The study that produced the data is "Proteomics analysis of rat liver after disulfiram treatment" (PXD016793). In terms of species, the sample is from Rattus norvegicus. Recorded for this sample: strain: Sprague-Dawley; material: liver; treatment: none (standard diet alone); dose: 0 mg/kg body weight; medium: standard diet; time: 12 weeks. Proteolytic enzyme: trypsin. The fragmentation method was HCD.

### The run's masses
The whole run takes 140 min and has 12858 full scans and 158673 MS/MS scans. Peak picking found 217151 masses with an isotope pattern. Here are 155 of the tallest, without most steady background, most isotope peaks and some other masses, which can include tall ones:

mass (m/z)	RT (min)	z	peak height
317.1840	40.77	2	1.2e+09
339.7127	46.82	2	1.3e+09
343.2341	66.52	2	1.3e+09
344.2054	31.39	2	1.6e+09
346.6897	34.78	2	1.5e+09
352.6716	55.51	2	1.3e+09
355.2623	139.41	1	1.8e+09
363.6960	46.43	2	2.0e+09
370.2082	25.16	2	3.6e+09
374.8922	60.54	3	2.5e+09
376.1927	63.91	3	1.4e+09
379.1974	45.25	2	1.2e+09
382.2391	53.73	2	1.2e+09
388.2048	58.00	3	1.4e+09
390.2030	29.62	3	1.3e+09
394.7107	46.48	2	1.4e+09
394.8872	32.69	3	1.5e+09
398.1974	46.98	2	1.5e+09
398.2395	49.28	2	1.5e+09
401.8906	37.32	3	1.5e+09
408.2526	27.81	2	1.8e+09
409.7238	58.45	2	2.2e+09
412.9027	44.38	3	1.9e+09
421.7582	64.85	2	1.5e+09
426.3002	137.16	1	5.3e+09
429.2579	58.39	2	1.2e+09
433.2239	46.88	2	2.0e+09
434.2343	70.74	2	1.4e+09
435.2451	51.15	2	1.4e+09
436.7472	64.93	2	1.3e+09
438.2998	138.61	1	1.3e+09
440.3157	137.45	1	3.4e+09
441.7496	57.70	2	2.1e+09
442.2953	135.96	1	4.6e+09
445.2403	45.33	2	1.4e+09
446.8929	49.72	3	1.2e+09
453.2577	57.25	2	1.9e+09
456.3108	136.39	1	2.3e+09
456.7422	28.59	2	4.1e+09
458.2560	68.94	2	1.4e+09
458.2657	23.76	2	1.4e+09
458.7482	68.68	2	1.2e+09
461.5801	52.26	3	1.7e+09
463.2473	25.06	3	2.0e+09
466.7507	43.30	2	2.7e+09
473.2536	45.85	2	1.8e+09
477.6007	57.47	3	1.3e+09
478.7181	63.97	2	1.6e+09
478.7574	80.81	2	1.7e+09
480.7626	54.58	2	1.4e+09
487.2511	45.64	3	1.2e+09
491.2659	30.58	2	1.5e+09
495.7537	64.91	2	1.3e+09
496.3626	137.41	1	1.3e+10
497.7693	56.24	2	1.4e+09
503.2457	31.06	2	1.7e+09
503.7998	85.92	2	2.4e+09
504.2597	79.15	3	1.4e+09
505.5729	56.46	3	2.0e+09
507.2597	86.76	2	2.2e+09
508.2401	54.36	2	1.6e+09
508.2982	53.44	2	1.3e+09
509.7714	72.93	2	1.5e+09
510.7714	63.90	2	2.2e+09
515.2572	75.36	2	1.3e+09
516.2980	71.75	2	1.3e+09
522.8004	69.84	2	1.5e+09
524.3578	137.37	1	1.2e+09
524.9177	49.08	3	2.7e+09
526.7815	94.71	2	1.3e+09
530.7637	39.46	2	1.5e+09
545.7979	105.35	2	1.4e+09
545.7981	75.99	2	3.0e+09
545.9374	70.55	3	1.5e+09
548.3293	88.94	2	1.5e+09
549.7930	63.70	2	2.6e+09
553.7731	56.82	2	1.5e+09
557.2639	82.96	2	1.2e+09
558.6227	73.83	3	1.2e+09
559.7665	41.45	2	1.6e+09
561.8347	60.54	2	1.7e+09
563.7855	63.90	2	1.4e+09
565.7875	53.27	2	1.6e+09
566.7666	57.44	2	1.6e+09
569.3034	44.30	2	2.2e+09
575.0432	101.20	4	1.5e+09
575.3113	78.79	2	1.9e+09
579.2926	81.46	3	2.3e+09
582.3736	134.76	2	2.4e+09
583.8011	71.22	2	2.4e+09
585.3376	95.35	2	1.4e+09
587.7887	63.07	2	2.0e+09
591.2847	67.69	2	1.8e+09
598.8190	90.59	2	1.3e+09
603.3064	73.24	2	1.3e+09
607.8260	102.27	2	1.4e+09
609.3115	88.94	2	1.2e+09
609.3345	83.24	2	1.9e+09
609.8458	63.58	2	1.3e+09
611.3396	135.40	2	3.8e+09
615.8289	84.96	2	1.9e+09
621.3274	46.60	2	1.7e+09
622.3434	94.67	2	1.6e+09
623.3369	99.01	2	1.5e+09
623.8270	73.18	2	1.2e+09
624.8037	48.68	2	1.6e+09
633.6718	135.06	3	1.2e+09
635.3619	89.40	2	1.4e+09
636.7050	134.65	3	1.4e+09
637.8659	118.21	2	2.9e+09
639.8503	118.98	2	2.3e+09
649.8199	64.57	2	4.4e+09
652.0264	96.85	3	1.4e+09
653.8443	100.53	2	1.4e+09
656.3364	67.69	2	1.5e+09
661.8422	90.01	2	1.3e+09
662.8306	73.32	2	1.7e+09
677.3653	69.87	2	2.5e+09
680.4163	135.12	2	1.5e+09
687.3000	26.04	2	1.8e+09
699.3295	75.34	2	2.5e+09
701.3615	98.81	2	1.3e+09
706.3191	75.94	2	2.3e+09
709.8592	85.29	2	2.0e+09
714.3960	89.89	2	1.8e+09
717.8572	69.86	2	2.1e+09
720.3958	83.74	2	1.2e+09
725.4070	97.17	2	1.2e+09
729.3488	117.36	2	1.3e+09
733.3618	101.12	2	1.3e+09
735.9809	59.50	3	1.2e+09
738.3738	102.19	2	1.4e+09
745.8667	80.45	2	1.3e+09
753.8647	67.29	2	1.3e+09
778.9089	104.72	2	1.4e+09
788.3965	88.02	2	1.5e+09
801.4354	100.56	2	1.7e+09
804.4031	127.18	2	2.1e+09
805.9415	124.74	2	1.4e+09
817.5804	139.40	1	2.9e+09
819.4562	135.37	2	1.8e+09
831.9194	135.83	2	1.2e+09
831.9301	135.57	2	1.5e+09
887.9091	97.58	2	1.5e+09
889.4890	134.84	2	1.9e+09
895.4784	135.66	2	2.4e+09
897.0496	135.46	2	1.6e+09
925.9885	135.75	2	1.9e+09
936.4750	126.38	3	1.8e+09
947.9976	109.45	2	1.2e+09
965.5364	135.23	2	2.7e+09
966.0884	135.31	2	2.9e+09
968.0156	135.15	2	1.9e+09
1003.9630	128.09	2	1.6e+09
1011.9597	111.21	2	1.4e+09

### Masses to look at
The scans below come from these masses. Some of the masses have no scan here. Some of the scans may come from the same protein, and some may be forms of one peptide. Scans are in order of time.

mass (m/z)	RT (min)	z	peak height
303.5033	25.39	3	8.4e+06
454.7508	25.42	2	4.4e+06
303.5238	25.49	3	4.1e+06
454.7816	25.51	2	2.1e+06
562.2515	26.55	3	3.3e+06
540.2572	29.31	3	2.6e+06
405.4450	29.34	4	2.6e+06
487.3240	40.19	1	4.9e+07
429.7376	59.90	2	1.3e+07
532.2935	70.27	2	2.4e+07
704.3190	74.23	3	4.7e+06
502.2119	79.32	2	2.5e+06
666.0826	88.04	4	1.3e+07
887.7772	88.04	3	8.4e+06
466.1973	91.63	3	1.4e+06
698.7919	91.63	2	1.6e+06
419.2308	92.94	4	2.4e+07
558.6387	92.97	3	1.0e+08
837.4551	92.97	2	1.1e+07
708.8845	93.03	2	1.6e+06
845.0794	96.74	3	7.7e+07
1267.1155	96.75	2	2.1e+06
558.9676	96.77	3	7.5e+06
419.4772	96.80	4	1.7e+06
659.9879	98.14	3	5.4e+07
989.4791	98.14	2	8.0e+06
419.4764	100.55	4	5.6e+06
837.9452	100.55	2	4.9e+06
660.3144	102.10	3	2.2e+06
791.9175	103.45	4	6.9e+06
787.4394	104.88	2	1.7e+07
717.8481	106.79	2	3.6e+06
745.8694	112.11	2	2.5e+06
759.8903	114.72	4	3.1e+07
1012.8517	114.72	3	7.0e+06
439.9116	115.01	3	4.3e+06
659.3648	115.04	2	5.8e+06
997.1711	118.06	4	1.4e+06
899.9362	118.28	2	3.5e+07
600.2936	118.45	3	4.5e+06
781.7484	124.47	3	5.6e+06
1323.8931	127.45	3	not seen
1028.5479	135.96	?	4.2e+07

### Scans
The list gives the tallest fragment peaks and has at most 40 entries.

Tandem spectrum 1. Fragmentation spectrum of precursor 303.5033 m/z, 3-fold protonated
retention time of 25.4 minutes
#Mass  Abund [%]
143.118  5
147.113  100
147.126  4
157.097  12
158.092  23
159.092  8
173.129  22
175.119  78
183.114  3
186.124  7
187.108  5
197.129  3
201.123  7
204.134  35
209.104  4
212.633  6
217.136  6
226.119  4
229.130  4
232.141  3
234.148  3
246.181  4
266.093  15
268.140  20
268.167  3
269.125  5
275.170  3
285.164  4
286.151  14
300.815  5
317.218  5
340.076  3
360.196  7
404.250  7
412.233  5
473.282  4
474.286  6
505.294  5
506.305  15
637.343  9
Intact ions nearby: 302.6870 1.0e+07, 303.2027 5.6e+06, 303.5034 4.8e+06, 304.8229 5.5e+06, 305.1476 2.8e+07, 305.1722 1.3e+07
Marked peaks: 147.113 is y1 +K, 204.134 is y2 +G, 275.170 is y3 +A, 412.233 is y4 +H, 637.343 is y6 +PQ, 186.124 is y2-H2O, 187.108 is y2-NH3
Sequences that fit:
  ASLPQHAGK - confident

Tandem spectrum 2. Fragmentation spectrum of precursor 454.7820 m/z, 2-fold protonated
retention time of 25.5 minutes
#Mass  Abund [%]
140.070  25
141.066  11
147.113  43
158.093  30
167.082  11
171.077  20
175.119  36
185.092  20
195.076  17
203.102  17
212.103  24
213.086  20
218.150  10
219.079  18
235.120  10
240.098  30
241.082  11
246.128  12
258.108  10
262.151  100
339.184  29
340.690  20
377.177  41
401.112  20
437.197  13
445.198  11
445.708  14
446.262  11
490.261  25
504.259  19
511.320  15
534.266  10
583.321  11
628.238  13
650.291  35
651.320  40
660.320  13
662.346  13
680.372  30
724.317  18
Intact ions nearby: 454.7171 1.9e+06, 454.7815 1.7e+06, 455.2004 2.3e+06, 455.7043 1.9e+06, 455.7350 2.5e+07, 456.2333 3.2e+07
Marked peaks: 147.113 is y1 +K, 511.320 is y5, 446.262 is parent-NH3++
Sequences that fit:
  TPAKPAPVK - fairly confident

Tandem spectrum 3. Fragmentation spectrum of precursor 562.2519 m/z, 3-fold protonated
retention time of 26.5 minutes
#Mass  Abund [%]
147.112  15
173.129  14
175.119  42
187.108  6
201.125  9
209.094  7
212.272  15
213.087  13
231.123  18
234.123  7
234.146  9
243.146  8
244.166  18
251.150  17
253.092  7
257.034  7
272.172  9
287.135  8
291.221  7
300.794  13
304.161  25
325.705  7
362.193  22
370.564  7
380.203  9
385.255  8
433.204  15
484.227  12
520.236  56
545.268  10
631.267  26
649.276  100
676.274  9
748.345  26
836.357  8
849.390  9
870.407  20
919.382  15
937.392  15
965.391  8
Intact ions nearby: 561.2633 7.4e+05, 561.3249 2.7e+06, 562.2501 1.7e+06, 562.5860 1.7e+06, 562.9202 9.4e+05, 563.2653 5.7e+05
Marked peaks: 175.119 is y1 +R, 304.161 is y2 +E, 433.204 is y3 +E, 520.236 is y4 +S, 649.276 is y5 +E, 748.345 is y6 +V, 849.390 is y7 +T, 243.146 is b2 +NK, 380.203 is b3 +H, 836.357 is b7, 937.392 is b8 +T, 287.135 is y2-NH3, 631.267 is y5-H2O, 362.193 is b3-H2O, 919.382 is b8-H2O, 173.129 is int. TV-CO, 201.125 is int. TV, 213.087 is int. PD
Sequences that fit:
  NKHPDEDTVESEER - confident

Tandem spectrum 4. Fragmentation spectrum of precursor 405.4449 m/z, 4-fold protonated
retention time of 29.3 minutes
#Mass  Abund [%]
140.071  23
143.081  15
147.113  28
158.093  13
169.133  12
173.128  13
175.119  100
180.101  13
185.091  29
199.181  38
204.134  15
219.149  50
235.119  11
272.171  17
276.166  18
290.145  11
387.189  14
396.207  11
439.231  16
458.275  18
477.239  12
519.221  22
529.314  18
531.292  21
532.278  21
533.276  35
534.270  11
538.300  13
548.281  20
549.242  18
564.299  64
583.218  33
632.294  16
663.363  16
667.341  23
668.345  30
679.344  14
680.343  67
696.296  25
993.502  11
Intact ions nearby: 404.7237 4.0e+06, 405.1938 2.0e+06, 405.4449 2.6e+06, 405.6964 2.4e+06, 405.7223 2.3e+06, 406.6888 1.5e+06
Marked peaks: 175.119 is y1 +R, 272.171 is y2 +P, 458.275 is y4 +SV, 529.314 is y5 +A, 993.502 is y9, 158.093 is y1-NH3
Sequences that fit:
  TGGDASHPTEHASVPR - fairly confident

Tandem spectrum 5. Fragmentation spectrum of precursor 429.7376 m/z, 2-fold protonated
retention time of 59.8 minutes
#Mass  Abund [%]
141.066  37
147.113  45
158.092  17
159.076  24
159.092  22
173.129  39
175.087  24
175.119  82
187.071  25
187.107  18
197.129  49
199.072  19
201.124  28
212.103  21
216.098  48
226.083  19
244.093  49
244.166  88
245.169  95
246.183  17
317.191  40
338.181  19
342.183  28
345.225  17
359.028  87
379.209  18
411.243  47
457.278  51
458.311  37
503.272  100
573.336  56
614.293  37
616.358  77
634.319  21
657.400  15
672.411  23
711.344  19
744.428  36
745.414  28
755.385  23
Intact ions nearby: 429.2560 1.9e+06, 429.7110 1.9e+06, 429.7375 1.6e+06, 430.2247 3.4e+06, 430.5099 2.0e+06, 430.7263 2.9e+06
Marked peaks: 175.119 is y1 +R, 345.225 is y3 +AV, 458.311 is y4 +L, 573.336 is y5 +D, 672.411 is y6 +V, 187.071 is b2 +AD, 158.092 is y1-NH3, 159.076 is a2
Sequences that fit:
  ADVDLAVR - confident

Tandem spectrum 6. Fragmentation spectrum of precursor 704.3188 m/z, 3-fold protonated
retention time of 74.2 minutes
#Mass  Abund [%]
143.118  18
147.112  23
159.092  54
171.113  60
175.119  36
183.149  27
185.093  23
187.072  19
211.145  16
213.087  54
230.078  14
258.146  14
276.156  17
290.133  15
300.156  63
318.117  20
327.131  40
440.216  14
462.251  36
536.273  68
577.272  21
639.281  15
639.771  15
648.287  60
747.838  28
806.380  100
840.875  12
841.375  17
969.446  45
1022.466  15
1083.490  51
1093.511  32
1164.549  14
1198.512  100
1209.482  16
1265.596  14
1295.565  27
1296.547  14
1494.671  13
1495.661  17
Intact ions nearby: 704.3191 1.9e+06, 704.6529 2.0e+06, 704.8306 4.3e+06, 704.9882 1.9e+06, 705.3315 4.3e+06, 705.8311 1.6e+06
Marked peaks: 147.112 is y1 +K, 276.156 is y2 +E, 536.273 is y4 +PY, 1022.466 is y8, 1093.511 is y9 +A, 1164.549 is y10 +A, 1265.596 is y11 +T, 1494.671 is y13 +N[Deamidated]N, 747.838 is y13++, 840.875 is y14++ +W, 171.113 is b2 +LG, 300.156 is b3 +E, 258.146 is y2-H2O, 143.118 is a2, 159.092 is immonium W, 841.375 is y14++ isotope
Sequences that fit:
  LGEMWN[Deamidated]NTAADDKQPYEK - tentative
  LGEMWNN[Deamidated]TAADDKQPYEK - tentative

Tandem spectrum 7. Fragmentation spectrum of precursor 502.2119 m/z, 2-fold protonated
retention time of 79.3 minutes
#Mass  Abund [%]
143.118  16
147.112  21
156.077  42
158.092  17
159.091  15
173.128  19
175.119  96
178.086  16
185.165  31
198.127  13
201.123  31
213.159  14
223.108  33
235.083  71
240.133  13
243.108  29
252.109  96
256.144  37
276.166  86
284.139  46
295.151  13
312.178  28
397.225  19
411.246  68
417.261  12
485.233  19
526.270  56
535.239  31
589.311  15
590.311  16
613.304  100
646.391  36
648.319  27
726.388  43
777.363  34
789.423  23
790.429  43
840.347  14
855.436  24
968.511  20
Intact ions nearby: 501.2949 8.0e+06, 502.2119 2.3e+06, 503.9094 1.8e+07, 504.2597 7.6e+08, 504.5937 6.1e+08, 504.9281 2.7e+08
Marked peaks: 156.077 is y1 +H, 243.108 is y2 +S, 840.347 is y7, 223.108 is a2
Sequences that fit:
  YSFDTFSH - tentative

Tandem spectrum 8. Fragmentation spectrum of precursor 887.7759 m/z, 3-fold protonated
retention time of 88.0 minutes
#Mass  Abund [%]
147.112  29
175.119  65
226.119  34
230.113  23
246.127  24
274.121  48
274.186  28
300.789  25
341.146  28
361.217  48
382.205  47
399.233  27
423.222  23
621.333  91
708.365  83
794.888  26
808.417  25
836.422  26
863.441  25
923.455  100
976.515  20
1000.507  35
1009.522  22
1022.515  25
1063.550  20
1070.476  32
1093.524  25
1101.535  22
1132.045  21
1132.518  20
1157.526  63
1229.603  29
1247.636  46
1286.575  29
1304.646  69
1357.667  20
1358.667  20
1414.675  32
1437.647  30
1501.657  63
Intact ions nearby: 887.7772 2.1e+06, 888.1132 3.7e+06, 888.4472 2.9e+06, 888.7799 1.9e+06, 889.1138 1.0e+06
Marked peaks: 147.112 is y1 +K, 423.222 is y3 +FE, 808.417 is y6 +KEQ, 923.455 is y7 +D, 1022.515 is y8 +V, 1247.636 is y10 +PQ, 1304.646 is y11 +G, 1132.045 is y19++, 399.233 is b4, 1000.507 is b9, 1229.603 is b11 +TQ, 1357.667 is b12 +Q, 1414.675 is b13 +G, 382.205 is b4-NH3, 1358.667 is b12 isotope
Sequences that fit:
  KVGNPFELDTQQGPQVDKEQFEK - fairly confident

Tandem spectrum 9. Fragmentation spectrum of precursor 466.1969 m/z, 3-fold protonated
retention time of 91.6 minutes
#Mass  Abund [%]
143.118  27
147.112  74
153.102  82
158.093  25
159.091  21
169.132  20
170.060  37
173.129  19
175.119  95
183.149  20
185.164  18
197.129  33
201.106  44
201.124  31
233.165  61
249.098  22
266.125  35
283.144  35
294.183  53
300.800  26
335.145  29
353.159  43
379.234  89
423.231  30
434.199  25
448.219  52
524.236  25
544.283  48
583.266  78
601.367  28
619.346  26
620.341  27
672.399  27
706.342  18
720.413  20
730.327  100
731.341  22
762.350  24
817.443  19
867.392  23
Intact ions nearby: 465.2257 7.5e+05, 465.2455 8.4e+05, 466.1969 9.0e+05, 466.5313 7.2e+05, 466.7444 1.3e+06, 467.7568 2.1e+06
Marked peaks: 175.119 is y1 +R, 423.231 is y3 +FT, 583.266 is y4 +C[Carbamidomethyl], 730.327 is y5 +F, 867.392 is y6 +H, 434.199 is y6++, 158.093 is y1-NH3, 201.106 is a2
Sequences that fit:
  PMDGEHFC[Carbamidomethyl]FTR - confident

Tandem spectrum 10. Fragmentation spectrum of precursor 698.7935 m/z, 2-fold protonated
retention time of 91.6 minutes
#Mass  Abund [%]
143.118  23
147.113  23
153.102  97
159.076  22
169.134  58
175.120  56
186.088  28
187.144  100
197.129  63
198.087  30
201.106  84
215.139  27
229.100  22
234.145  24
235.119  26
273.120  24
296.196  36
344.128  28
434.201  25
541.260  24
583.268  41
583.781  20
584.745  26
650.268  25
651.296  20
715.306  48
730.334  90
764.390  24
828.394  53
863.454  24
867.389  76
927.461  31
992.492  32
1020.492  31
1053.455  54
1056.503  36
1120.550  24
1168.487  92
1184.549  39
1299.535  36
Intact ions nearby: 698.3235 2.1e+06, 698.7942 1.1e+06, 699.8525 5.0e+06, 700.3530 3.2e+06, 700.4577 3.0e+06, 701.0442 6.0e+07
The same neutral mass as scan 9, in a different charge state and at about the same time. Recurring here: scan 9's y1, y4, y5, y6 and y6++.
Marked peaks: 175.120 is y1 +R, 583.268 is y4 +C[Carbamidomethyl]FT, 730.334 is y5 +F, 867.389 is y6 +H, 434.201 is y6++, 1053.455 is y8 +GE, 1168.487 is y9 +D, 584.745 is y9++, 1299.535 is y10 +M, 650.268 is y10++, 229.100 is b2 +PM, 344.128 is b3 +D, 201.106 is a2
Sequences that fit:
  PMDGEHFC[Carbamidomethyl]FTR - confident

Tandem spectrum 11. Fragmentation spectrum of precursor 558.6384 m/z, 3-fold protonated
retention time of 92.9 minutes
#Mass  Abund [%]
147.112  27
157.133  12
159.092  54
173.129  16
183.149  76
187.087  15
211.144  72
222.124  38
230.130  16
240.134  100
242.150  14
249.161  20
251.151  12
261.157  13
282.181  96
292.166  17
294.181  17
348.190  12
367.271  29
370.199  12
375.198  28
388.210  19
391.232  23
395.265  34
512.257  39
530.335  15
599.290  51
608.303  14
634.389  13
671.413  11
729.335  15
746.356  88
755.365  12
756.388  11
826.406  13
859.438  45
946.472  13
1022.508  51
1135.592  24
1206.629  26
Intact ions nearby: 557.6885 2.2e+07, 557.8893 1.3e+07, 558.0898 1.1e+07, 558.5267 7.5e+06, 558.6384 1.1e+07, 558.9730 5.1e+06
Marked peaks: 147.112 is y1 +K, 261.157 is y2 +N, 375.198 is y3 +N, 512.257 is y4 +H, 599.290 is y5 +S, 746.356 is y6 +F, 859.438 is y7 +I, 1022.508 is y8 +Y, 1135.592 is y9 +L, 1206.629 is y10 +A, 729.335 is y6-NH3, 240.134 is b2-H2O, 634.389 is b6-H2O, 183.149 is int. PL-CO, 211.144 is int. PL, 282.181 is int. PLA, 348.190 is int. ALY, 395.265 is int. PLAL, 671.413 is int. PLALYI
Sequences that fit:
  EKPLALYIFSHNNK - confident

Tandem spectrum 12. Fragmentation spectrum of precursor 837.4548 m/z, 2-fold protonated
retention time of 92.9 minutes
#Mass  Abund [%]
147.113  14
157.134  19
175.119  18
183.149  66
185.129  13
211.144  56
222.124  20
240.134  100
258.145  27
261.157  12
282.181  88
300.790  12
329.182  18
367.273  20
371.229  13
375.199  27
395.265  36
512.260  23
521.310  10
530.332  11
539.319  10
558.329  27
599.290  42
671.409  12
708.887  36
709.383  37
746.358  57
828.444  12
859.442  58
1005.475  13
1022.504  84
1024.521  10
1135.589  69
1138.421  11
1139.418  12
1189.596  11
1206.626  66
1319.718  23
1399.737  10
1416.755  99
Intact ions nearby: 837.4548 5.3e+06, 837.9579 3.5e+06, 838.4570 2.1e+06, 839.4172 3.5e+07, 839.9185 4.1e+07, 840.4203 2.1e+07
Same neutral mass as scan 11, at another charge and at about the same time. Recurring here: scan 11's y3, y4, y5, y6, y7, y8, y9 and y10.
Marked peaks: 147.113 is y1 +K, 261.157 is y2 +N, 375.199 is y3 +N, 512.260 is y4 +H, 599.290 is y5 +S, 746.358 is y6 +F, 859.442 is y7 +I, 1022.504 is y8 +Y, 1135.589 is y9 +L, 1206.626 is y10 +A, 1319.718 is y11 +L, 1416.755 is y12 +P, 708.887 is y12++, 258.145 is b2 +EK, 539.319 is b5 +PLA, 1005.475 is y8-NH3, 1189.596 is y10-NH3, 1399.737 is y12-NH3, 240.134 is b2-H2O, 521.310 is b5-H2O, 828.444 is parent-H2O++, 157.134 is int. LA-CO, 183.149 is int. PL-CO, 185.129 is int. LA, 211.144 is int. PL, 282.181 is int. PLA, 395.265 is int. PLAL, 558.329 is int. PLALY, 671.409 is int. PLALYI, 709.383 is y12++ isotope
Sequences that fit:
  EKPLALYIFSHNNK - confident

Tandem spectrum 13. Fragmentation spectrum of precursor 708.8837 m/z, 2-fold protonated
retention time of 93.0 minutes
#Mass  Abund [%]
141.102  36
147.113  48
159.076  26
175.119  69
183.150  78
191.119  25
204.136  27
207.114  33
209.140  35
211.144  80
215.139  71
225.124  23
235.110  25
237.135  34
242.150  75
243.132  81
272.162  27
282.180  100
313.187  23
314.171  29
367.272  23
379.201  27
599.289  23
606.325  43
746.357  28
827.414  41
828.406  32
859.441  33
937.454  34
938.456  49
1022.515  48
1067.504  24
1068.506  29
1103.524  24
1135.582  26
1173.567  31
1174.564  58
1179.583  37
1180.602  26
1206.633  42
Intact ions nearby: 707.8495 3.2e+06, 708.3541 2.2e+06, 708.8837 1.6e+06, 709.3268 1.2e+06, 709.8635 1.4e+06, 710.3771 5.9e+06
Against scan 11, the neutral mass is about 257.14 Da lighter. Recurring here: that scan's y1, y5, y6, y7, y9 and y10.
Marked peaks: 147.113 is y1 +K, 599.289 is y5, 746.357 is y6 +F, 859.441 is y7 +I, 1135.582 is y9 +LY, 1206.633 is y10 +A, 211.144 is b2 +PL, 282.180 is b3 +A, 183.150 is a2
Sequences that fit:
  PLALYIFSHNNK - confident

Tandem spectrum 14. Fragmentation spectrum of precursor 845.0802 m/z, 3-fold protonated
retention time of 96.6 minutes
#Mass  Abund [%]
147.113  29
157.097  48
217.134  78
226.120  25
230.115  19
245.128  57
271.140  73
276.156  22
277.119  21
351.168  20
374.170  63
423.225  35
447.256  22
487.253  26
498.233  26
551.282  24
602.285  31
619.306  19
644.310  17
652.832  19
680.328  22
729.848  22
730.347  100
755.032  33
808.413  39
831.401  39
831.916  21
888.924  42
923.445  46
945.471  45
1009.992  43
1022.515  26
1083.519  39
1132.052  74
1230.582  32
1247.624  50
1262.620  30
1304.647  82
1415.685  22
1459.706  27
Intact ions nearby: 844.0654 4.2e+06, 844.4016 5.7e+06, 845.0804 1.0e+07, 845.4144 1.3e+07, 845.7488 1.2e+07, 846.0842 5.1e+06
Compared with scan 8, this peptide measures about 128.09 Da lighter. The peaks in common include that scan's y1, y3, y6, y7, y8, y10, y11 and y19++. Moved by the same mass: scan 8's b4 to 271.140 (b3 here).
Marked peaks: 147.113 is y1 +K, 276.156 is y2 +E, 423.225 is y3 +F, 551.282 is y4 +Q, 680.328 is y5 +E, 808.413 is y6 +K, 923.445 is y7 +D, 1022.515 is y8 +V, 1247.624 is y10 +PQ, 1304.647 is y11 +G, 652.832 is y11++, 831.401 is y14++ +TQQ, 888.924 is y15++ +D, 945.471 is y16++ +L, 1009.992 is y17++ +E, 1083.519 is y18++ +F, 1132.052 is y19++ +P, 755.032 is y19+++, 157.097 is b2 +VG, 271.140 is b3 +N, 644.310 is b6 +PFE, 1230.582 is y10-NH3, 1415.685 is y12-NH3, 351.168 is b4-NH3, 498.233 is b5-NH3, 217.134 is int. PF-CO, 226.120 is int. PQ, 230.115 is int. TQ, 245.128 is int. PF, 277.119 is int. FE, 374.170 is int. PFE, 487.253 is int. PFEL, 602.285 is int. PFELD
Sequences that fit:
  VGNPFELDTQQGPQVDKEQFEK - confident

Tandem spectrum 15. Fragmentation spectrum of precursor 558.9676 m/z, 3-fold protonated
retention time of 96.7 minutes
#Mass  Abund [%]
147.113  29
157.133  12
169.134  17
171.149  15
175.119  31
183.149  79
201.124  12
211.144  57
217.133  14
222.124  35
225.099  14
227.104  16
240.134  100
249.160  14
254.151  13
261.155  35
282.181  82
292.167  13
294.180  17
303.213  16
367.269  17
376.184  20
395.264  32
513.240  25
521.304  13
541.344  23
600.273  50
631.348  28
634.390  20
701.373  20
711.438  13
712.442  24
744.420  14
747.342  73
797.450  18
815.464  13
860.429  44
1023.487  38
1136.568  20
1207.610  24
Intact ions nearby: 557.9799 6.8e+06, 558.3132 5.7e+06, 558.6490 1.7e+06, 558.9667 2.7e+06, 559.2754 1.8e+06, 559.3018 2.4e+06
Compared with scan 12, the neutral mass is about 0.99 Da heavier. Shared peaks include scan 12's y1 and y2. Moved by the same mass: that scan's y3 to 376.184, y4 to 513.240, y5 to 600.273, y6 to 747.342, y7 to 860.429.
Marked peaks: 147.113 is y1 +K, 261.155 is y2 +N, 376.184 is y3 +N[Deamidated], 513.240 is y4 +H, 600.273 is y5 +S, 747.342 is y6 +F, 860.429 is y7 +I, 1023.487 is y8 +Y, 1136.568 is y9 +L, 1207.610 is y10 +A, 815.464 is b7, 240.134 is b2-H2O, 521.304 is b5-H2O, 634.390 is b6-H2O, 797.450 is b7-H2O, 183.149 is int. PL-CO, 211.144 is int. PL, 225.099 is int. SH, 282.181 is int. PLA, 395.264 is int. PLAL
Sequences that fit:
  EKPLALYIFSHN[Deamidated]NK - fairly confident

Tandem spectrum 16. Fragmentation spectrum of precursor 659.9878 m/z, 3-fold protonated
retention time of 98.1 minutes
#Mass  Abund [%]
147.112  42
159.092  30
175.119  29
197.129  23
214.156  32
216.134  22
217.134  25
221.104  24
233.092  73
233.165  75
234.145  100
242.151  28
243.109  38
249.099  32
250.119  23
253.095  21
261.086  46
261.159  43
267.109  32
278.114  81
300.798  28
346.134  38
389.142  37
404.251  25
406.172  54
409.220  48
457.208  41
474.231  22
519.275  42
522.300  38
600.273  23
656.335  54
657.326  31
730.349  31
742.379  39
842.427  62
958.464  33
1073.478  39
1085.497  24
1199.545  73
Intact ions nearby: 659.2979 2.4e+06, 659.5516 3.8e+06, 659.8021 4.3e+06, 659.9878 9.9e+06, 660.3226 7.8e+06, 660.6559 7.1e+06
Marked peaks: 147.112 is y1 +K, 234.145 is y2 +S, 404.251 is y4 +AV, 519.275 is y5 +D, 656.335 is y6 +H, 842.427 is y7 +W, 1085.497 is y9 +NE, 1199.545 is y10 +N, 600.273 is y10++, 278.114 is b2 +YN, 406.172 is b3 +Q, 730.349 is b11++, 216.134 is y2-H2O, 261.086 is b2-NH3, 389.142 is b3-NH3, 250.119 is a2, 214.156 is int. QL-CO, 233.165 is int. LF-CO, 242.151 is int. QL, 243.109 is int. NQ, 253.095 is int. HD, 261.159 is int. LF, 159.092 is immonium W
Sequences that fit:
  YNQLFINNEWHDAVSK - confident

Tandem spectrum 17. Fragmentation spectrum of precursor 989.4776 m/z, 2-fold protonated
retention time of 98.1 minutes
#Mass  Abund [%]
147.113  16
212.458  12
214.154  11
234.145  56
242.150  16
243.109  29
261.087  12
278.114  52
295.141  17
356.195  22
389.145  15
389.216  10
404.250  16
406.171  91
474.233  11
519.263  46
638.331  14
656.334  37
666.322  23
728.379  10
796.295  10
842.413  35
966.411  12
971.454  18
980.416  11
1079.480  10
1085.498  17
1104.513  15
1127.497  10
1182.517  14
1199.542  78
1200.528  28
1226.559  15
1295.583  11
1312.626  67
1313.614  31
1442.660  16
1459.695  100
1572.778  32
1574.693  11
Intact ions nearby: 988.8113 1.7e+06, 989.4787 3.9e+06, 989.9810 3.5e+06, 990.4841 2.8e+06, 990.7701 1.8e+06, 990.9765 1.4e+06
The same neutral mass as scan 16, in a different charge state and at about the same time. Recurring here: scan 16's b3, y1, y2, y4, y6, y7, y9 and y10.
Marked peaks: 147.113 is y1 +K, 234.145 is y2 +S, 404.250 is y4 +AV, 656.334 is y6 +HD, 842.413 is y7 +W, 971.454 is y8 +E, 1085.498 is y9 +N, 1199.542 is y10 +N, 1312.626 is y11 +I, 1572.778 is y13 +LF, 278.114 is b2 +YN, 406.171 is b3 +Q, 666.322 is b5 +LF, 1574.693 is b12, 638.331 is y6-H2O, 1182.517 is y10-NH3, 261.087 is b2-NH3, 389.145 is b3-NH3, 1442.660 is b11-NH3, 214.154 is int. QL-CO, 242.150 is int. QL, 243.109 is int. NQ, 356.195 is int. NQL, 389.216 is int. QLF
Sequences that fit:
  YNQLFINNEWHDAVSK - confident

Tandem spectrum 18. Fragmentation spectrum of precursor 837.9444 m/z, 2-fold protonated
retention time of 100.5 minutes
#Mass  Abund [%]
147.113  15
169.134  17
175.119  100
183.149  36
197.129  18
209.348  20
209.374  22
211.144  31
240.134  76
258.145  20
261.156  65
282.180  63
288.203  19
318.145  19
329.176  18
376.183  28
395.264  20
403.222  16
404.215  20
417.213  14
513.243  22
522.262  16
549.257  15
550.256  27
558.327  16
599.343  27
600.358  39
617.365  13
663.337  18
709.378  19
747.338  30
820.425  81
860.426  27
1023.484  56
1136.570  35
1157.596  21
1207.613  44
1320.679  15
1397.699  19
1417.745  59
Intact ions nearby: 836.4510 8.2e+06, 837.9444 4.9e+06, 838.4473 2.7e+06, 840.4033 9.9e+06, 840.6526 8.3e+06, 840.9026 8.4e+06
Same neutral mass as scan 15, at another charge, but 4 min later. The peaks in common include scan 15's y2, y3, y4, y6, y7, y8, y9 and y10.
Marked peaks: 147.113 is y1 +K, 261.156 is y2 +N, 376.183 is y3 +N[Deamidated], 513.243 is y4 +H, 747.338 is y6 +FS, 860.426 is y7 +I, 1023.484 is y8 +Y, 1136.570 is y9 +L, 1207.613 is y10 +A, 1320.679 is y11 +L, 1417.745 is y12 +P, 709.378 is y12++, 258.145 is b2 +EK, 240.134 is b2-H2O, 1397.699 is b12-NH3, 183.149 is int. PL-CO, 211.144 is int. PL, 282.180 is int. PLA, 395.264 is int. PLAL, 558.327 is int. PLALY
Sequences that fit:
  EKPLALYIFSHN[Deamidated]NK - fairly confident

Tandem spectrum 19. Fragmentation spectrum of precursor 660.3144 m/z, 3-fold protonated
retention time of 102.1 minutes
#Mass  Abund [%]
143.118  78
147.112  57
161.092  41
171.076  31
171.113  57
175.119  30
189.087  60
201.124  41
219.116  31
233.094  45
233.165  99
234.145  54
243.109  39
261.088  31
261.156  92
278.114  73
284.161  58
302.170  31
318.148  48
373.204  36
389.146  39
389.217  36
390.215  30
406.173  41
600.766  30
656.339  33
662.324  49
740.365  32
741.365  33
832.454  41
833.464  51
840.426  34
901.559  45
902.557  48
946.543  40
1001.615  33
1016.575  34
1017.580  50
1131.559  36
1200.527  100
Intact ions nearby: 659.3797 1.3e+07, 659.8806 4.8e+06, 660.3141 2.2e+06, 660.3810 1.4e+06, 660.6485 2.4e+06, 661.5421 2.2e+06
Marked peaks: 147.112 is y1 +K, 234.145 is y2 +S, 656.339 is y6, 1200.527 is y10, 600.766 is y10++, 278.114 is b2 +YN, 406.173 is b3 +Q, 261.088 is b2-NH3, 389.146 is b3-NH3, 389.217 is int. QLF
Sequences that fit:
  YNQLFINN[Deamidated]EWHDAVSK - tentative
  YNQLFIN[Deamidated]NEWHDAVSK - tentative

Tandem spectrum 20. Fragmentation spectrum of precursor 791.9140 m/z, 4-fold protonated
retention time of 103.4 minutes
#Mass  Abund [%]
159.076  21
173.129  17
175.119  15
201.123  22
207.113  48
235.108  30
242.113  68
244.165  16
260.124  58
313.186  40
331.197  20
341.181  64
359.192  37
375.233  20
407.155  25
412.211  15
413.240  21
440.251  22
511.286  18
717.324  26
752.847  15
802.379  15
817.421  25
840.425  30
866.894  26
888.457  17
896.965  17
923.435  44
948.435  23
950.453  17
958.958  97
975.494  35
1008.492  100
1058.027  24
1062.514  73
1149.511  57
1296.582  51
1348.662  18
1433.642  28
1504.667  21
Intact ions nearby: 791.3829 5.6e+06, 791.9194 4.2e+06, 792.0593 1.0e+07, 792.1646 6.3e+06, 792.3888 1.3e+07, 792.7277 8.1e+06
Marked peaks: 175.119 is y1 +R, 896.965 is y17++, 840.425 is b16++, 888.457 is y17-NH3++
Sequences that fit:
  KTFPTVNPTTGEVIGHVAEGDRADVDLAVR - tentative
Probable co-eluting peptide: TGTVVALEVAHFSNGGNTEDLSR [z=3] - 159.076 is b2, 260.124 is b3, 359.192 is b4, 375.233 is y3, 948.435 is y9, 1149.511 is y11, 1296.582 is y12, 1433.642 is y13

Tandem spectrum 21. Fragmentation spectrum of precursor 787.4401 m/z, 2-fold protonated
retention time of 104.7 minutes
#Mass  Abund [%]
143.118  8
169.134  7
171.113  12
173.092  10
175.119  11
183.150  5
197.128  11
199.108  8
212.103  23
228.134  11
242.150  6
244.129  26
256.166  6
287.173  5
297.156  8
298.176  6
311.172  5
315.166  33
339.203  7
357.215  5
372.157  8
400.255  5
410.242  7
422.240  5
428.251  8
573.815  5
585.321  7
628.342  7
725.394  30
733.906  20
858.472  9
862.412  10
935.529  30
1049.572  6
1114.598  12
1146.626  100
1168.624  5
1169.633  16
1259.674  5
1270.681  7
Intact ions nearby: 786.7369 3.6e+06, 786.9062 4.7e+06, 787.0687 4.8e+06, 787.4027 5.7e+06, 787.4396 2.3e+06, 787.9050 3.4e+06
Marked peaks: 175.119 is y1 +R, 628.342 is y5, 725.394 is y6 +P, 935.529 is y8 +PI, 1049.572 is y9 +N, 1146.626 is y10 +P, 573.815 is y10++, 173.092 is b2 +TA, 244.129 is b3 +A, 315.166 is b4 +A, 428.251 is b5 +L, 297.156 is b4-H2O, 410.242 is b5-H2O, 287.173 is a4, 400.255 is a5, 212.103 is int. PN, 256.166 is int. AAL, 422.240 is int. LPNP
Sequences that fit:
  TAAALPNPIPNPEIR - confident

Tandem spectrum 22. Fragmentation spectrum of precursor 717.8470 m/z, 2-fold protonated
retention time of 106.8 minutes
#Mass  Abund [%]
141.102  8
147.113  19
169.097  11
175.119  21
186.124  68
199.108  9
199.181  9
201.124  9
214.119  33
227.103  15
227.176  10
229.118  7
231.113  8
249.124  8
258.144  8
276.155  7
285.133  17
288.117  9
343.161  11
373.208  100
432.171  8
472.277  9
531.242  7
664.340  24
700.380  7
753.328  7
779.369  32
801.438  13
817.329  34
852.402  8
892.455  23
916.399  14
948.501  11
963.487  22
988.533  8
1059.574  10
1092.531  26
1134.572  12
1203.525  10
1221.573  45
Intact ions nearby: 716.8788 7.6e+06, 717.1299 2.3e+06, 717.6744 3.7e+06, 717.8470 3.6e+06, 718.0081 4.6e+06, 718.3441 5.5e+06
Marked peaks: 175.119 is y1 +R, 664.340 is y5, 779.369 is y6 +N[Deamidated], 892.455 is y7 +I, 963.487 is y8 +A, 1092.531 is y9 +E, 1221.573 is y10 +E, 214.119 is b2 +NV, 343.161 is b3 +E, 186.124 is a2, 201.124 is int. VE-CO, 229.118 is int. VE
Sequences that fit:
  NVEEAIN[Deamidated]FINDR - confident

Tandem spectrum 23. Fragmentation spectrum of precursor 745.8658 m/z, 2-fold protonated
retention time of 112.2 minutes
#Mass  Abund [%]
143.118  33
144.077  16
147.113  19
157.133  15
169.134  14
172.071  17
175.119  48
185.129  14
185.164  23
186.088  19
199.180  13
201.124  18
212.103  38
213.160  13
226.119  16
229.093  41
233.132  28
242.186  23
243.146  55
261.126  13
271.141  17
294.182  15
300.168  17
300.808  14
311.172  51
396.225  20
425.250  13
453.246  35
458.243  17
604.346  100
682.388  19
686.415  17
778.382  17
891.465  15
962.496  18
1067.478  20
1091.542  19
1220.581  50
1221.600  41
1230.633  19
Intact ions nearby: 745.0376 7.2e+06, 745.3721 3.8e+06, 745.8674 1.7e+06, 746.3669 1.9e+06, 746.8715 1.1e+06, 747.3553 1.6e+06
Marked peaks: 175.119 is y1 +R, 778.382 is y6, 891.465 is y7 +I, 962.496 is y8 +A, 1091.542 is y9 +E, 1220.581 is y10 +E, 172.071 is b1 +[Carbamidomethyl]-N, 271.141 is b2 +V, 144.077 is a1, 243.146 is a2
Sequences that fit:
  [Carbamidomethyl]-NVEEAINFINDR - fairly confident

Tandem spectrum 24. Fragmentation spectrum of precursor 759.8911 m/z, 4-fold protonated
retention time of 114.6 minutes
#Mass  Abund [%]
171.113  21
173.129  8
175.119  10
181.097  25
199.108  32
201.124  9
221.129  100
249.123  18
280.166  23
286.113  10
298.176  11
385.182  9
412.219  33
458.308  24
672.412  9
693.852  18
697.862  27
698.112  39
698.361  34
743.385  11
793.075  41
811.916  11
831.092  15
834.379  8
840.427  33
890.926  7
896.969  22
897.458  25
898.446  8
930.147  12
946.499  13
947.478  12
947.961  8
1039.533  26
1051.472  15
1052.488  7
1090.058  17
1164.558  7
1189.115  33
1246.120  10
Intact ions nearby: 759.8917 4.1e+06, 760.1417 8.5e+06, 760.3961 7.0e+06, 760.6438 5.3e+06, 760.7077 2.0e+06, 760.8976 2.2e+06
Marked peaks: 175.119 is y1 +R, 458.308 is y4 +LAV, 693.852 is y13++, 743.385 is y14++ +V, 811.916 is y15++ +H, 840.427 is y16++ +G, 896.969 is y17++ +I, 946.499 is y18++ +V, 1039.533 is y20++ +GE, 1189.115 is y23++ +PTT, 793.075 is y23+++, 1246.120 is y24++ +N, 831.092 is y24+++, 930.147 is y27+++ +PTV, 697.862 is y27++++, 249.123 is b2 +TF, 221.129 is a2, 171.113 is int. IG, 173.129 is int. TV-CO, 181.097 is int. PT-H2O, 199.108 is int. PT, 201.124 is int. TV, 280.166 is int. PTV-H2O, 298.176 is int. PTV, 412.219 is int. PTVN, 698.112 is y27++++ isotope, 698.361 is y27++++ 2nd isotope
Sequences that fit:
  TFPTVNPTTGEVIGHVAEGDRADVDLAVR - confident

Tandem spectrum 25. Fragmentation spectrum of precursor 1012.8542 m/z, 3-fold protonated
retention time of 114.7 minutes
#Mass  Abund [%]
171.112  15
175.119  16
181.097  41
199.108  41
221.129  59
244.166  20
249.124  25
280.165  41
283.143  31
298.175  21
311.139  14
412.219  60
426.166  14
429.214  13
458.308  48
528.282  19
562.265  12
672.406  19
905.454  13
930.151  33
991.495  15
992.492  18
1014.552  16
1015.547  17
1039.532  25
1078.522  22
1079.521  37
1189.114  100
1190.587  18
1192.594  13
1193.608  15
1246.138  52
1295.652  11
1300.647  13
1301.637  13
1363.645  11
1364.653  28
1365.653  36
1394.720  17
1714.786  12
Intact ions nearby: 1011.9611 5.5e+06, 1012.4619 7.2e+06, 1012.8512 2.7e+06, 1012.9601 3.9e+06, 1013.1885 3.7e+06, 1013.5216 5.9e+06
The same neutral mass as scan 24, in a different charge state and at about the same time. The peaks in common include that scan's b2, y1, y4, y20++, y23++, y24++ and y27+++.
Marked peaks: 175.119 is y1 +R, 458.308 is y4 +LAV, 672.406 is y6 +VD, 1039.532 is y20++, 1189.114 is y23++ +PTT, 1246.138 is y24++ +N, 1295.652 is y25++ +V, 1394.720 is y27++ +PT, 930.151 is y27+++, 249.124 is b2 +TF, 429.214 is b4-H2O, 528.282 is b5-H2O, 221.129 is a2, 171.112 is int. IG, 181.097 is int. PT-H2O, 199.108 is int. PT, 280.165 is int. PTV-H2O, 298.175 is int. PTV, 412.219 is int. PTVN
Sequences that fit:
  TFPTVNPTTGEVIGHVAEGDRADVDLAVR - fairly confident
Probable co-eluting peptide: YFDSFGDLSSASAIM[Oxidation]GNPK [z=2] - 244.166 is y2, 311.139 is b2, 426.166 is b3, 562.265 is y5, 991.495 is y10, 1078.522 is y11

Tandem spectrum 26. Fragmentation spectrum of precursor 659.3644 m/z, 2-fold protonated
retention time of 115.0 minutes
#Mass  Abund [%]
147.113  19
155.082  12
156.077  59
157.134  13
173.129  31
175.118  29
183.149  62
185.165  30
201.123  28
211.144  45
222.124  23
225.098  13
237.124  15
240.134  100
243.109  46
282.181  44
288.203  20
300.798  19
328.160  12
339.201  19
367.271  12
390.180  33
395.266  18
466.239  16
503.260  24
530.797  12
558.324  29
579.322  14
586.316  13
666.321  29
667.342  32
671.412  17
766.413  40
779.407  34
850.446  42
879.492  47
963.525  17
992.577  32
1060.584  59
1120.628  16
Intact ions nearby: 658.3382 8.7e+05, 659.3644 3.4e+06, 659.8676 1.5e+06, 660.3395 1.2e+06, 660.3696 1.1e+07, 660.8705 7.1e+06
Relative to scan 11, the neutral mass is about 356.18 Da lighter. Moved by the same mass: that scan's y4 to 156.077 (y1 here), y5 to 243.109 (y2 here), y6 to 390.180 (y3 here), y7 to 503.260 (y4 here), y8 to 666.321 (y5 here).
Marked peaks: 156.077 is y1 +H, 243.109 is y2 +S, 390.180 is y3 +F, 503.260 is y4 +I, 666.321 is y5 +Y, 779.407 is y6 +L, 850.446 is y7 +A, 963.525 is y8 +L, 1060.584 is y9 +P, 530.797 is y9++, 225.098 is y2-H2O, 240.134 is b2-H2O, 282.181 is int. PLA, 395.266 is int. PLAL, 671.412 is int. PLALYI
Sequences that fit:
  EKPLALYIFSH - confident

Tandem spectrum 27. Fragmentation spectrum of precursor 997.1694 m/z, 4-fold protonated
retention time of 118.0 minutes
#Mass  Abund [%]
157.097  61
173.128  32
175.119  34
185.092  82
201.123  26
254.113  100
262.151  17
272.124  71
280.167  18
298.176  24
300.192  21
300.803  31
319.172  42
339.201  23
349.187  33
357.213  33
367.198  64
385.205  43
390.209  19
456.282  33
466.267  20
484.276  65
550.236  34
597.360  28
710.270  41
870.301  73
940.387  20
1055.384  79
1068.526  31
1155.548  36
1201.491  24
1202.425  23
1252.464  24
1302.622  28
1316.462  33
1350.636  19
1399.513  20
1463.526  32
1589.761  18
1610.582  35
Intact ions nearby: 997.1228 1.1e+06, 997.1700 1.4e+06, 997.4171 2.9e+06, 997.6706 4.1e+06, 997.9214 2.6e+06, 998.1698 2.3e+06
Marked peaks: 175.119 is y1 +R, 262.151 is y2 +S, 319.172 is y3 +G, 390.209 is y4 +A, 550.236 is y5 +C[Carbamidomethyl], 710.270 is y6 +C[Carbamidomethyl], 870.301 is y7 +C[Carbamidomethyl], 1055.384 is y9 +GQ, 1202.425 is y10 +M[Oxidation], 1316.462 is y11 +N, 1463.526 is y12 +F, 1610.582 is y13 +F, 185.092 is b2 +SP, 272.124 is b3 +S, 385.205 is b4 +I, 484.276 is b5 +V, 597.360 is b6 +L, 1252.464 is y11-CH4SO, 254.113 is b3-H2O, 367.198 is b4-H2O, 466.267 is b5-H2O, 157.097 is a2, 357.213 is a4, 456.282 is a5, 173.128 is int. SI-CO, 201.123 is int. SI, 280.167 is int. PSI-H2O, 298.176 is int. PSI, 300.192 is int. SIV
Sequences that fit:
  SPSIVLADADMDHAVDQC[Carbamidomethyl]HEALFFNM[Oxidation]GQC[Carbamidomethyl]C[Carbamidomethyl]C[Carbamidomethyl]AGSR - confident

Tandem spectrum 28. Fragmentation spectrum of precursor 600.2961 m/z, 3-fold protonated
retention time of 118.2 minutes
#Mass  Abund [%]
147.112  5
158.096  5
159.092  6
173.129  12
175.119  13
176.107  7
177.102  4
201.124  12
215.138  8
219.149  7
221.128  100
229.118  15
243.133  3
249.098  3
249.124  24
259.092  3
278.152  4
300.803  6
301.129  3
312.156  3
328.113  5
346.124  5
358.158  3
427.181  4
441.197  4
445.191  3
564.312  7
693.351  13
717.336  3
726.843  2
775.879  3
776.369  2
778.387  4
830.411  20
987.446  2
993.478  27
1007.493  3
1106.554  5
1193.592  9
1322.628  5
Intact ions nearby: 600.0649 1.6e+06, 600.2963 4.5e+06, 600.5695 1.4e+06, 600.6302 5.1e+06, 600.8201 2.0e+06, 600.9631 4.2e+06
Marked peaks: 175.119 is y1 +R, 564.312 is y4 +FLE, 693.351 is y5 +E, 830.411 is y6 +H, 993.478 is y7 +Y, 1106.554 is y8 +I, 1193.592 is y9 +S, 1322.628 is y10 +E, 775.879 is y12++ +VE, 249.124 is b2 +TF, 717.336 is y11-H2O++, 221.128 is a2, 173.129 is int. SI-CO, 201.124 is int. SI, 215.138 is int. LE-CO, 229.118 is int. VE, 243.133 is int. LE, 259.092 is int. EE, 301.129 is int. YH, 328.113 is int. EES-H2O, 346.124 is int. EES, 358.158 is int. VEE, 445.191 is int. VEES
Sequences that fit:
  TFVEESIYHEFLER - confident

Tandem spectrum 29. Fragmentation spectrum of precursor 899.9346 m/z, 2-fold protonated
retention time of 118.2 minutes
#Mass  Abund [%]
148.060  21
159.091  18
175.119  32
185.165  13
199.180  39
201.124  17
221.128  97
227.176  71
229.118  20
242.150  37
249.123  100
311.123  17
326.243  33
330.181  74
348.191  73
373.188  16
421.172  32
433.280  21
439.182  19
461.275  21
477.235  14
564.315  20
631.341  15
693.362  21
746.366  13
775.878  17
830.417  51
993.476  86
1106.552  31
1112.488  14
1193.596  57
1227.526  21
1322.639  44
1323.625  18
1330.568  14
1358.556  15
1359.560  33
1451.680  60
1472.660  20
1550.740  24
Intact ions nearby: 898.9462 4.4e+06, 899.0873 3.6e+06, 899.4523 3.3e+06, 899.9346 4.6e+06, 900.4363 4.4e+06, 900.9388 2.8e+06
The same neutral mass as scan 28, in a different charge state and at about the same time. The peaks in common include scan 28's y1, y4, y5, y6, y7, y9, y10 and y12++.
Marked peaks: 175.119 is y1 +R, 564.315 is y4 +FLE, 693.362 is y5 +E, 830.417 is y6 +H, 993.476 is y7 +Y, 1193.596 is y9 +SI, 1322.639 is y10 +E, 1451.680 is y11 +E, 1550.740 is y12 +V, 775.878 is y12++, 249.123 is b2 +TF, 348.191 is b3 +V, 477.235 is b4 +E, 330.181 is b3-H2O, 221.128 is a2, 201.124 is int. SI, 229.118 is int. VE
Sequences that fit:
  TFVEESIYHEFLER - confident

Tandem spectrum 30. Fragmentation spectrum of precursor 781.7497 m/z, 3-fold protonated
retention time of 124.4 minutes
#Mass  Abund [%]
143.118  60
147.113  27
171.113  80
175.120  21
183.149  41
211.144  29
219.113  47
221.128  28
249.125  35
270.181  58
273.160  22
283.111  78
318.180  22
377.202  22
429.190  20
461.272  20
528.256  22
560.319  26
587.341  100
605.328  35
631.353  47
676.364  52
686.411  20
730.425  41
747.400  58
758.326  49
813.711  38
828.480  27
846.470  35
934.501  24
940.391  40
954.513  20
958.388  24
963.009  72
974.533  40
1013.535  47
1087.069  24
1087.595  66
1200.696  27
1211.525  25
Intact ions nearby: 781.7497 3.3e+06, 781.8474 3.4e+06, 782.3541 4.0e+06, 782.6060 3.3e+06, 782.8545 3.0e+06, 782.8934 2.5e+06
Marked peaks: 147.113 is y1 +K, 461.272 is y4 +SNL, 934.501 is y18++, 963.009 is y19++ +G, 1013.535 is y20++ +T, 1087.069 is y21++ +F, 171.113 is b2 +VA, 318.180 is b3 +F, 143.118 is a2
Sequences that fit:
  VAFTGSTEVGHLIQKAAGDSNLK - fairly confident

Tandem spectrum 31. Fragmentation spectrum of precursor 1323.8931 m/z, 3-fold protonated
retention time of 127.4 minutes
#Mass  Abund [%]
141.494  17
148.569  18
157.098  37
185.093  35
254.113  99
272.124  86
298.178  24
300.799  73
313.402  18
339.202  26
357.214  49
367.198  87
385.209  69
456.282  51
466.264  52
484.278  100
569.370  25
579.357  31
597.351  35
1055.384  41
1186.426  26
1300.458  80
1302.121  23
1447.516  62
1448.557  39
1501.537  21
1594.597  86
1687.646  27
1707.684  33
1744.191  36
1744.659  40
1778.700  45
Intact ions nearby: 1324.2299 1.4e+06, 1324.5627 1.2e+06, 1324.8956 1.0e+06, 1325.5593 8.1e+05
Relative to scan 27, the neutral mass is about 15.99 Da lighter. The peaks in common include that scan's b2, b3, b4, b5, b6 and y9. Shifted by that mass: that scan's y10 to 1186.426, y11 to 1300.458, y12 to 1447.516, y13 to 1594.597.
Marked peaks: 1055.384 is y9, 1186.426 is y10 +M, 1300.458 is y11 +N, 1447.516 is y12 +F, 1594.597 is y13 +F, 1707.684 is y14 +L, 1778.700 is y15 +A, 185.093 is b2 +SP, 272.124 is b3 +S, 385.209 is b4 +I, 484.278 is b5 +V, 597.351 is b6 +L, 254.113 is b3-H2O, 367.198 is b4-H2O, 466.264 is b5-H2O, 579.357 is b6-H2O, 157.098 is a2, 357.214 is a4, 456.282 is a5, 298.178 is int. PSI
Sequences that fit:
  SPSIVLADADMDHAVDQC[Carbamidomethyl]HEALFFNMGQC[Carbamidomethyl]C[Carbamidomethyl]C[Carbamidomethyl]AGSR - fairly confident

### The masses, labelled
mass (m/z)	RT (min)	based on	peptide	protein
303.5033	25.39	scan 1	ASLPQHAGK	Nolc1
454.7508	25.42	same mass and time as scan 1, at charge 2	ASLPQHAGK	Nolc1
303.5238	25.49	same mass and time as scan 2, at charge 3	TPAKPAPVK	Nolc1
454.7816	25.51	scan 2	TPAKPAPVK	Nolc1
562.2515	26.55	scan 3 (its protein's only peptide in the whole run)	NKHPDEDTVESEER	Ppp4r2 (rests on one peptide)
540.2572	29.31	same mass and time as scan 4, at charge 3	TGGDASHPTEHASVPR	Golga5
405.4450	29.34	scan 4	TGGDASHPTEHASVPR	Golga5
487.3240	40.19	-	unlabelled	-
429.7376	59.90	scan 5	ADVDLAVR	Aldh1b1
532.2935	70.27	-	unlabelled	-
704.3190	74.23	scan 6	LGEMWN[Deamidated]NTAADDKQPYEK (site uncertain)	Hmgb1
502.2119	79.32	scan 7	YSFDTFSH (uncertain)	Aldh3a2, if the peptide is right
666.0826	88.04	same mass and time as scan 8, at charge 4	KVGNPFELDTQQGPQVDKEQFEK	Aldh1b1
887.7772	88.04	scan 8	KVGNPFELDTQQGPQVDKEQFEK	Aldh1b1
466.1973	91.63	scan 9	PMDGEHFC[Carbamidomethyl]FTR	Aldh1b1
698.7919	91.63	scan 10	PMDGEHFC[Carbamidomethyl]FTR	Aldh1b1
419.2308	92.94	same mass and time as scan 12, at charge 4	EKPLALYIFSHNNK	Aldh3a2
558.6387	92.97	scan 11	EKPLALYIFSHNNK	Aldh3a2
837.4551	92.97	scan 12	EKPLALYIFSHNNK	Aldh3a2
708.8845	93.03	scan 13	PLALYIFSHNNK	Aldh3a2
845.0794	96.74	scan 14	VGNPFELDTQQGPQVDKEQFEK	Aldh1b1
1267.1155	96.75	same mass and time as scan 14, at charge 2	VGNPFELDTQQGPQVDKEQFEK	Aldh1b1
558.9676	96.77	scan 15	EKPLALYIFSHN[Deamidated]NK	Aldh3a2
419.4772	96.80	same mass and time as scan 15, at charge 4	EKPLALYIFSHN[Deamidated]NK	Aldh3a2
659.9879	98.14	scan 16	YNQLFINNEWHDAVSK	Aldh1b1
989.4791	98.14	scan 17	YNQLFINNEWHDAVSK	Aldh1b1
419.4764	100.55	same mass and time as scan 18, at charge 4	EKPLALYIFSHN[Deamidated]NK	Aldh3a2
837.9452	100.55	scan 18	EKPLALYIFSHN[Deamidated]NK	Aldh3a2
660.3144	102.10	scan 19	YNQLFINN[Deamidated]EWHDAVSK (site uncertain)	Aldh1b1
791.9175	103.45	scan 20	KTFPTVNPTTGEVIGHVAEGDRADVDLAVR (uncertain)	Aldh1b1, if the peptide is right
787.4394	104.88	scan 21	TAAALPNPIPNPEIR	Aldh1b1
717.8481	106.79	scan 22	NVEEAIN[Deamidated]FINDR	Aldh3a2
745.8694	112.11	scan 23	[Carbamidomethyl]-NVEEAINFINDR	Aldh3a2
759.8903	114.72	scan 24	TFPTVNPTTGEVIGHVAEGDRADVDLAVR	Aldh1b1
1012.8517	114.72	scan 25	TFPTVNPTTGEVIGHVAEGDRADVDLAVR	Aldh1b1
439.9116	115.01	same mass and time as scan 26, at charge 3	EKPLALYIFSH	Aldh3a2
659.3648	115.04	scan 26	EKPLALYIFSH	Aldh3a2
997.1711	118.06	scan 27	SPSIVLADADMDHAVDQC[Carbamidomethyl]HEALFFNM[Oxidation]GQC[Carbamidomethyl]C[Carbamidomethyl]C[Carbamidomethyl]AGSR	Aldh1b1
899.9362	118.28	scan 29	TFVEESIYHEFLER	Aldh1b1
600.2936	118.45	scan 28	TFVEESIYHEFLER	Aldh1b1
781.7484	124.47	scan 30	VAFTGSTEVGHLIQKAAGDSNLK	Aldh1b1
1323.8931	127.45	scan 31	SPSIVLADADMDHAVDQC[Carbamidomethyl]HEALFFNMGQC[Carbamidomethyl]C[Carbamidomethyl]C[Carbamidomethyl]AGSR	Aldh1b1
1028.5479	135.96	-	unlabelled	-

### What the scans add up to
- Scans 1 and 2: 2 peptides of Nucleolar and coiled-body phosphoprotein 1 (Nolc1, P41777). These scans cover residues 112-120 and 358-366 of its 704 residues.
- Scans 5, 8, 9, 10, 14, 16, 17, 19, 21, 24, 25, 27, 28, 29, 30 and 31: 10 peptides of Aldehyde dehydrogenase X, mitochondrial (Aldh1b1, Q66HF8). These scans cover residues 23-53, 55-83, 164-174, 260-282, 292-340 and 349-371 of its 519 residues. Scan 20 may belong here too.
- Scans 11, 12, 13, 15, 18, 22, 23 and 26: 4 peptides of Aldehyde dehydrogenase family 3 member A2 (Aldh3a2, P30839). These scans cover residues 344-369 of its 484 residues. Scan 7 may belong here too.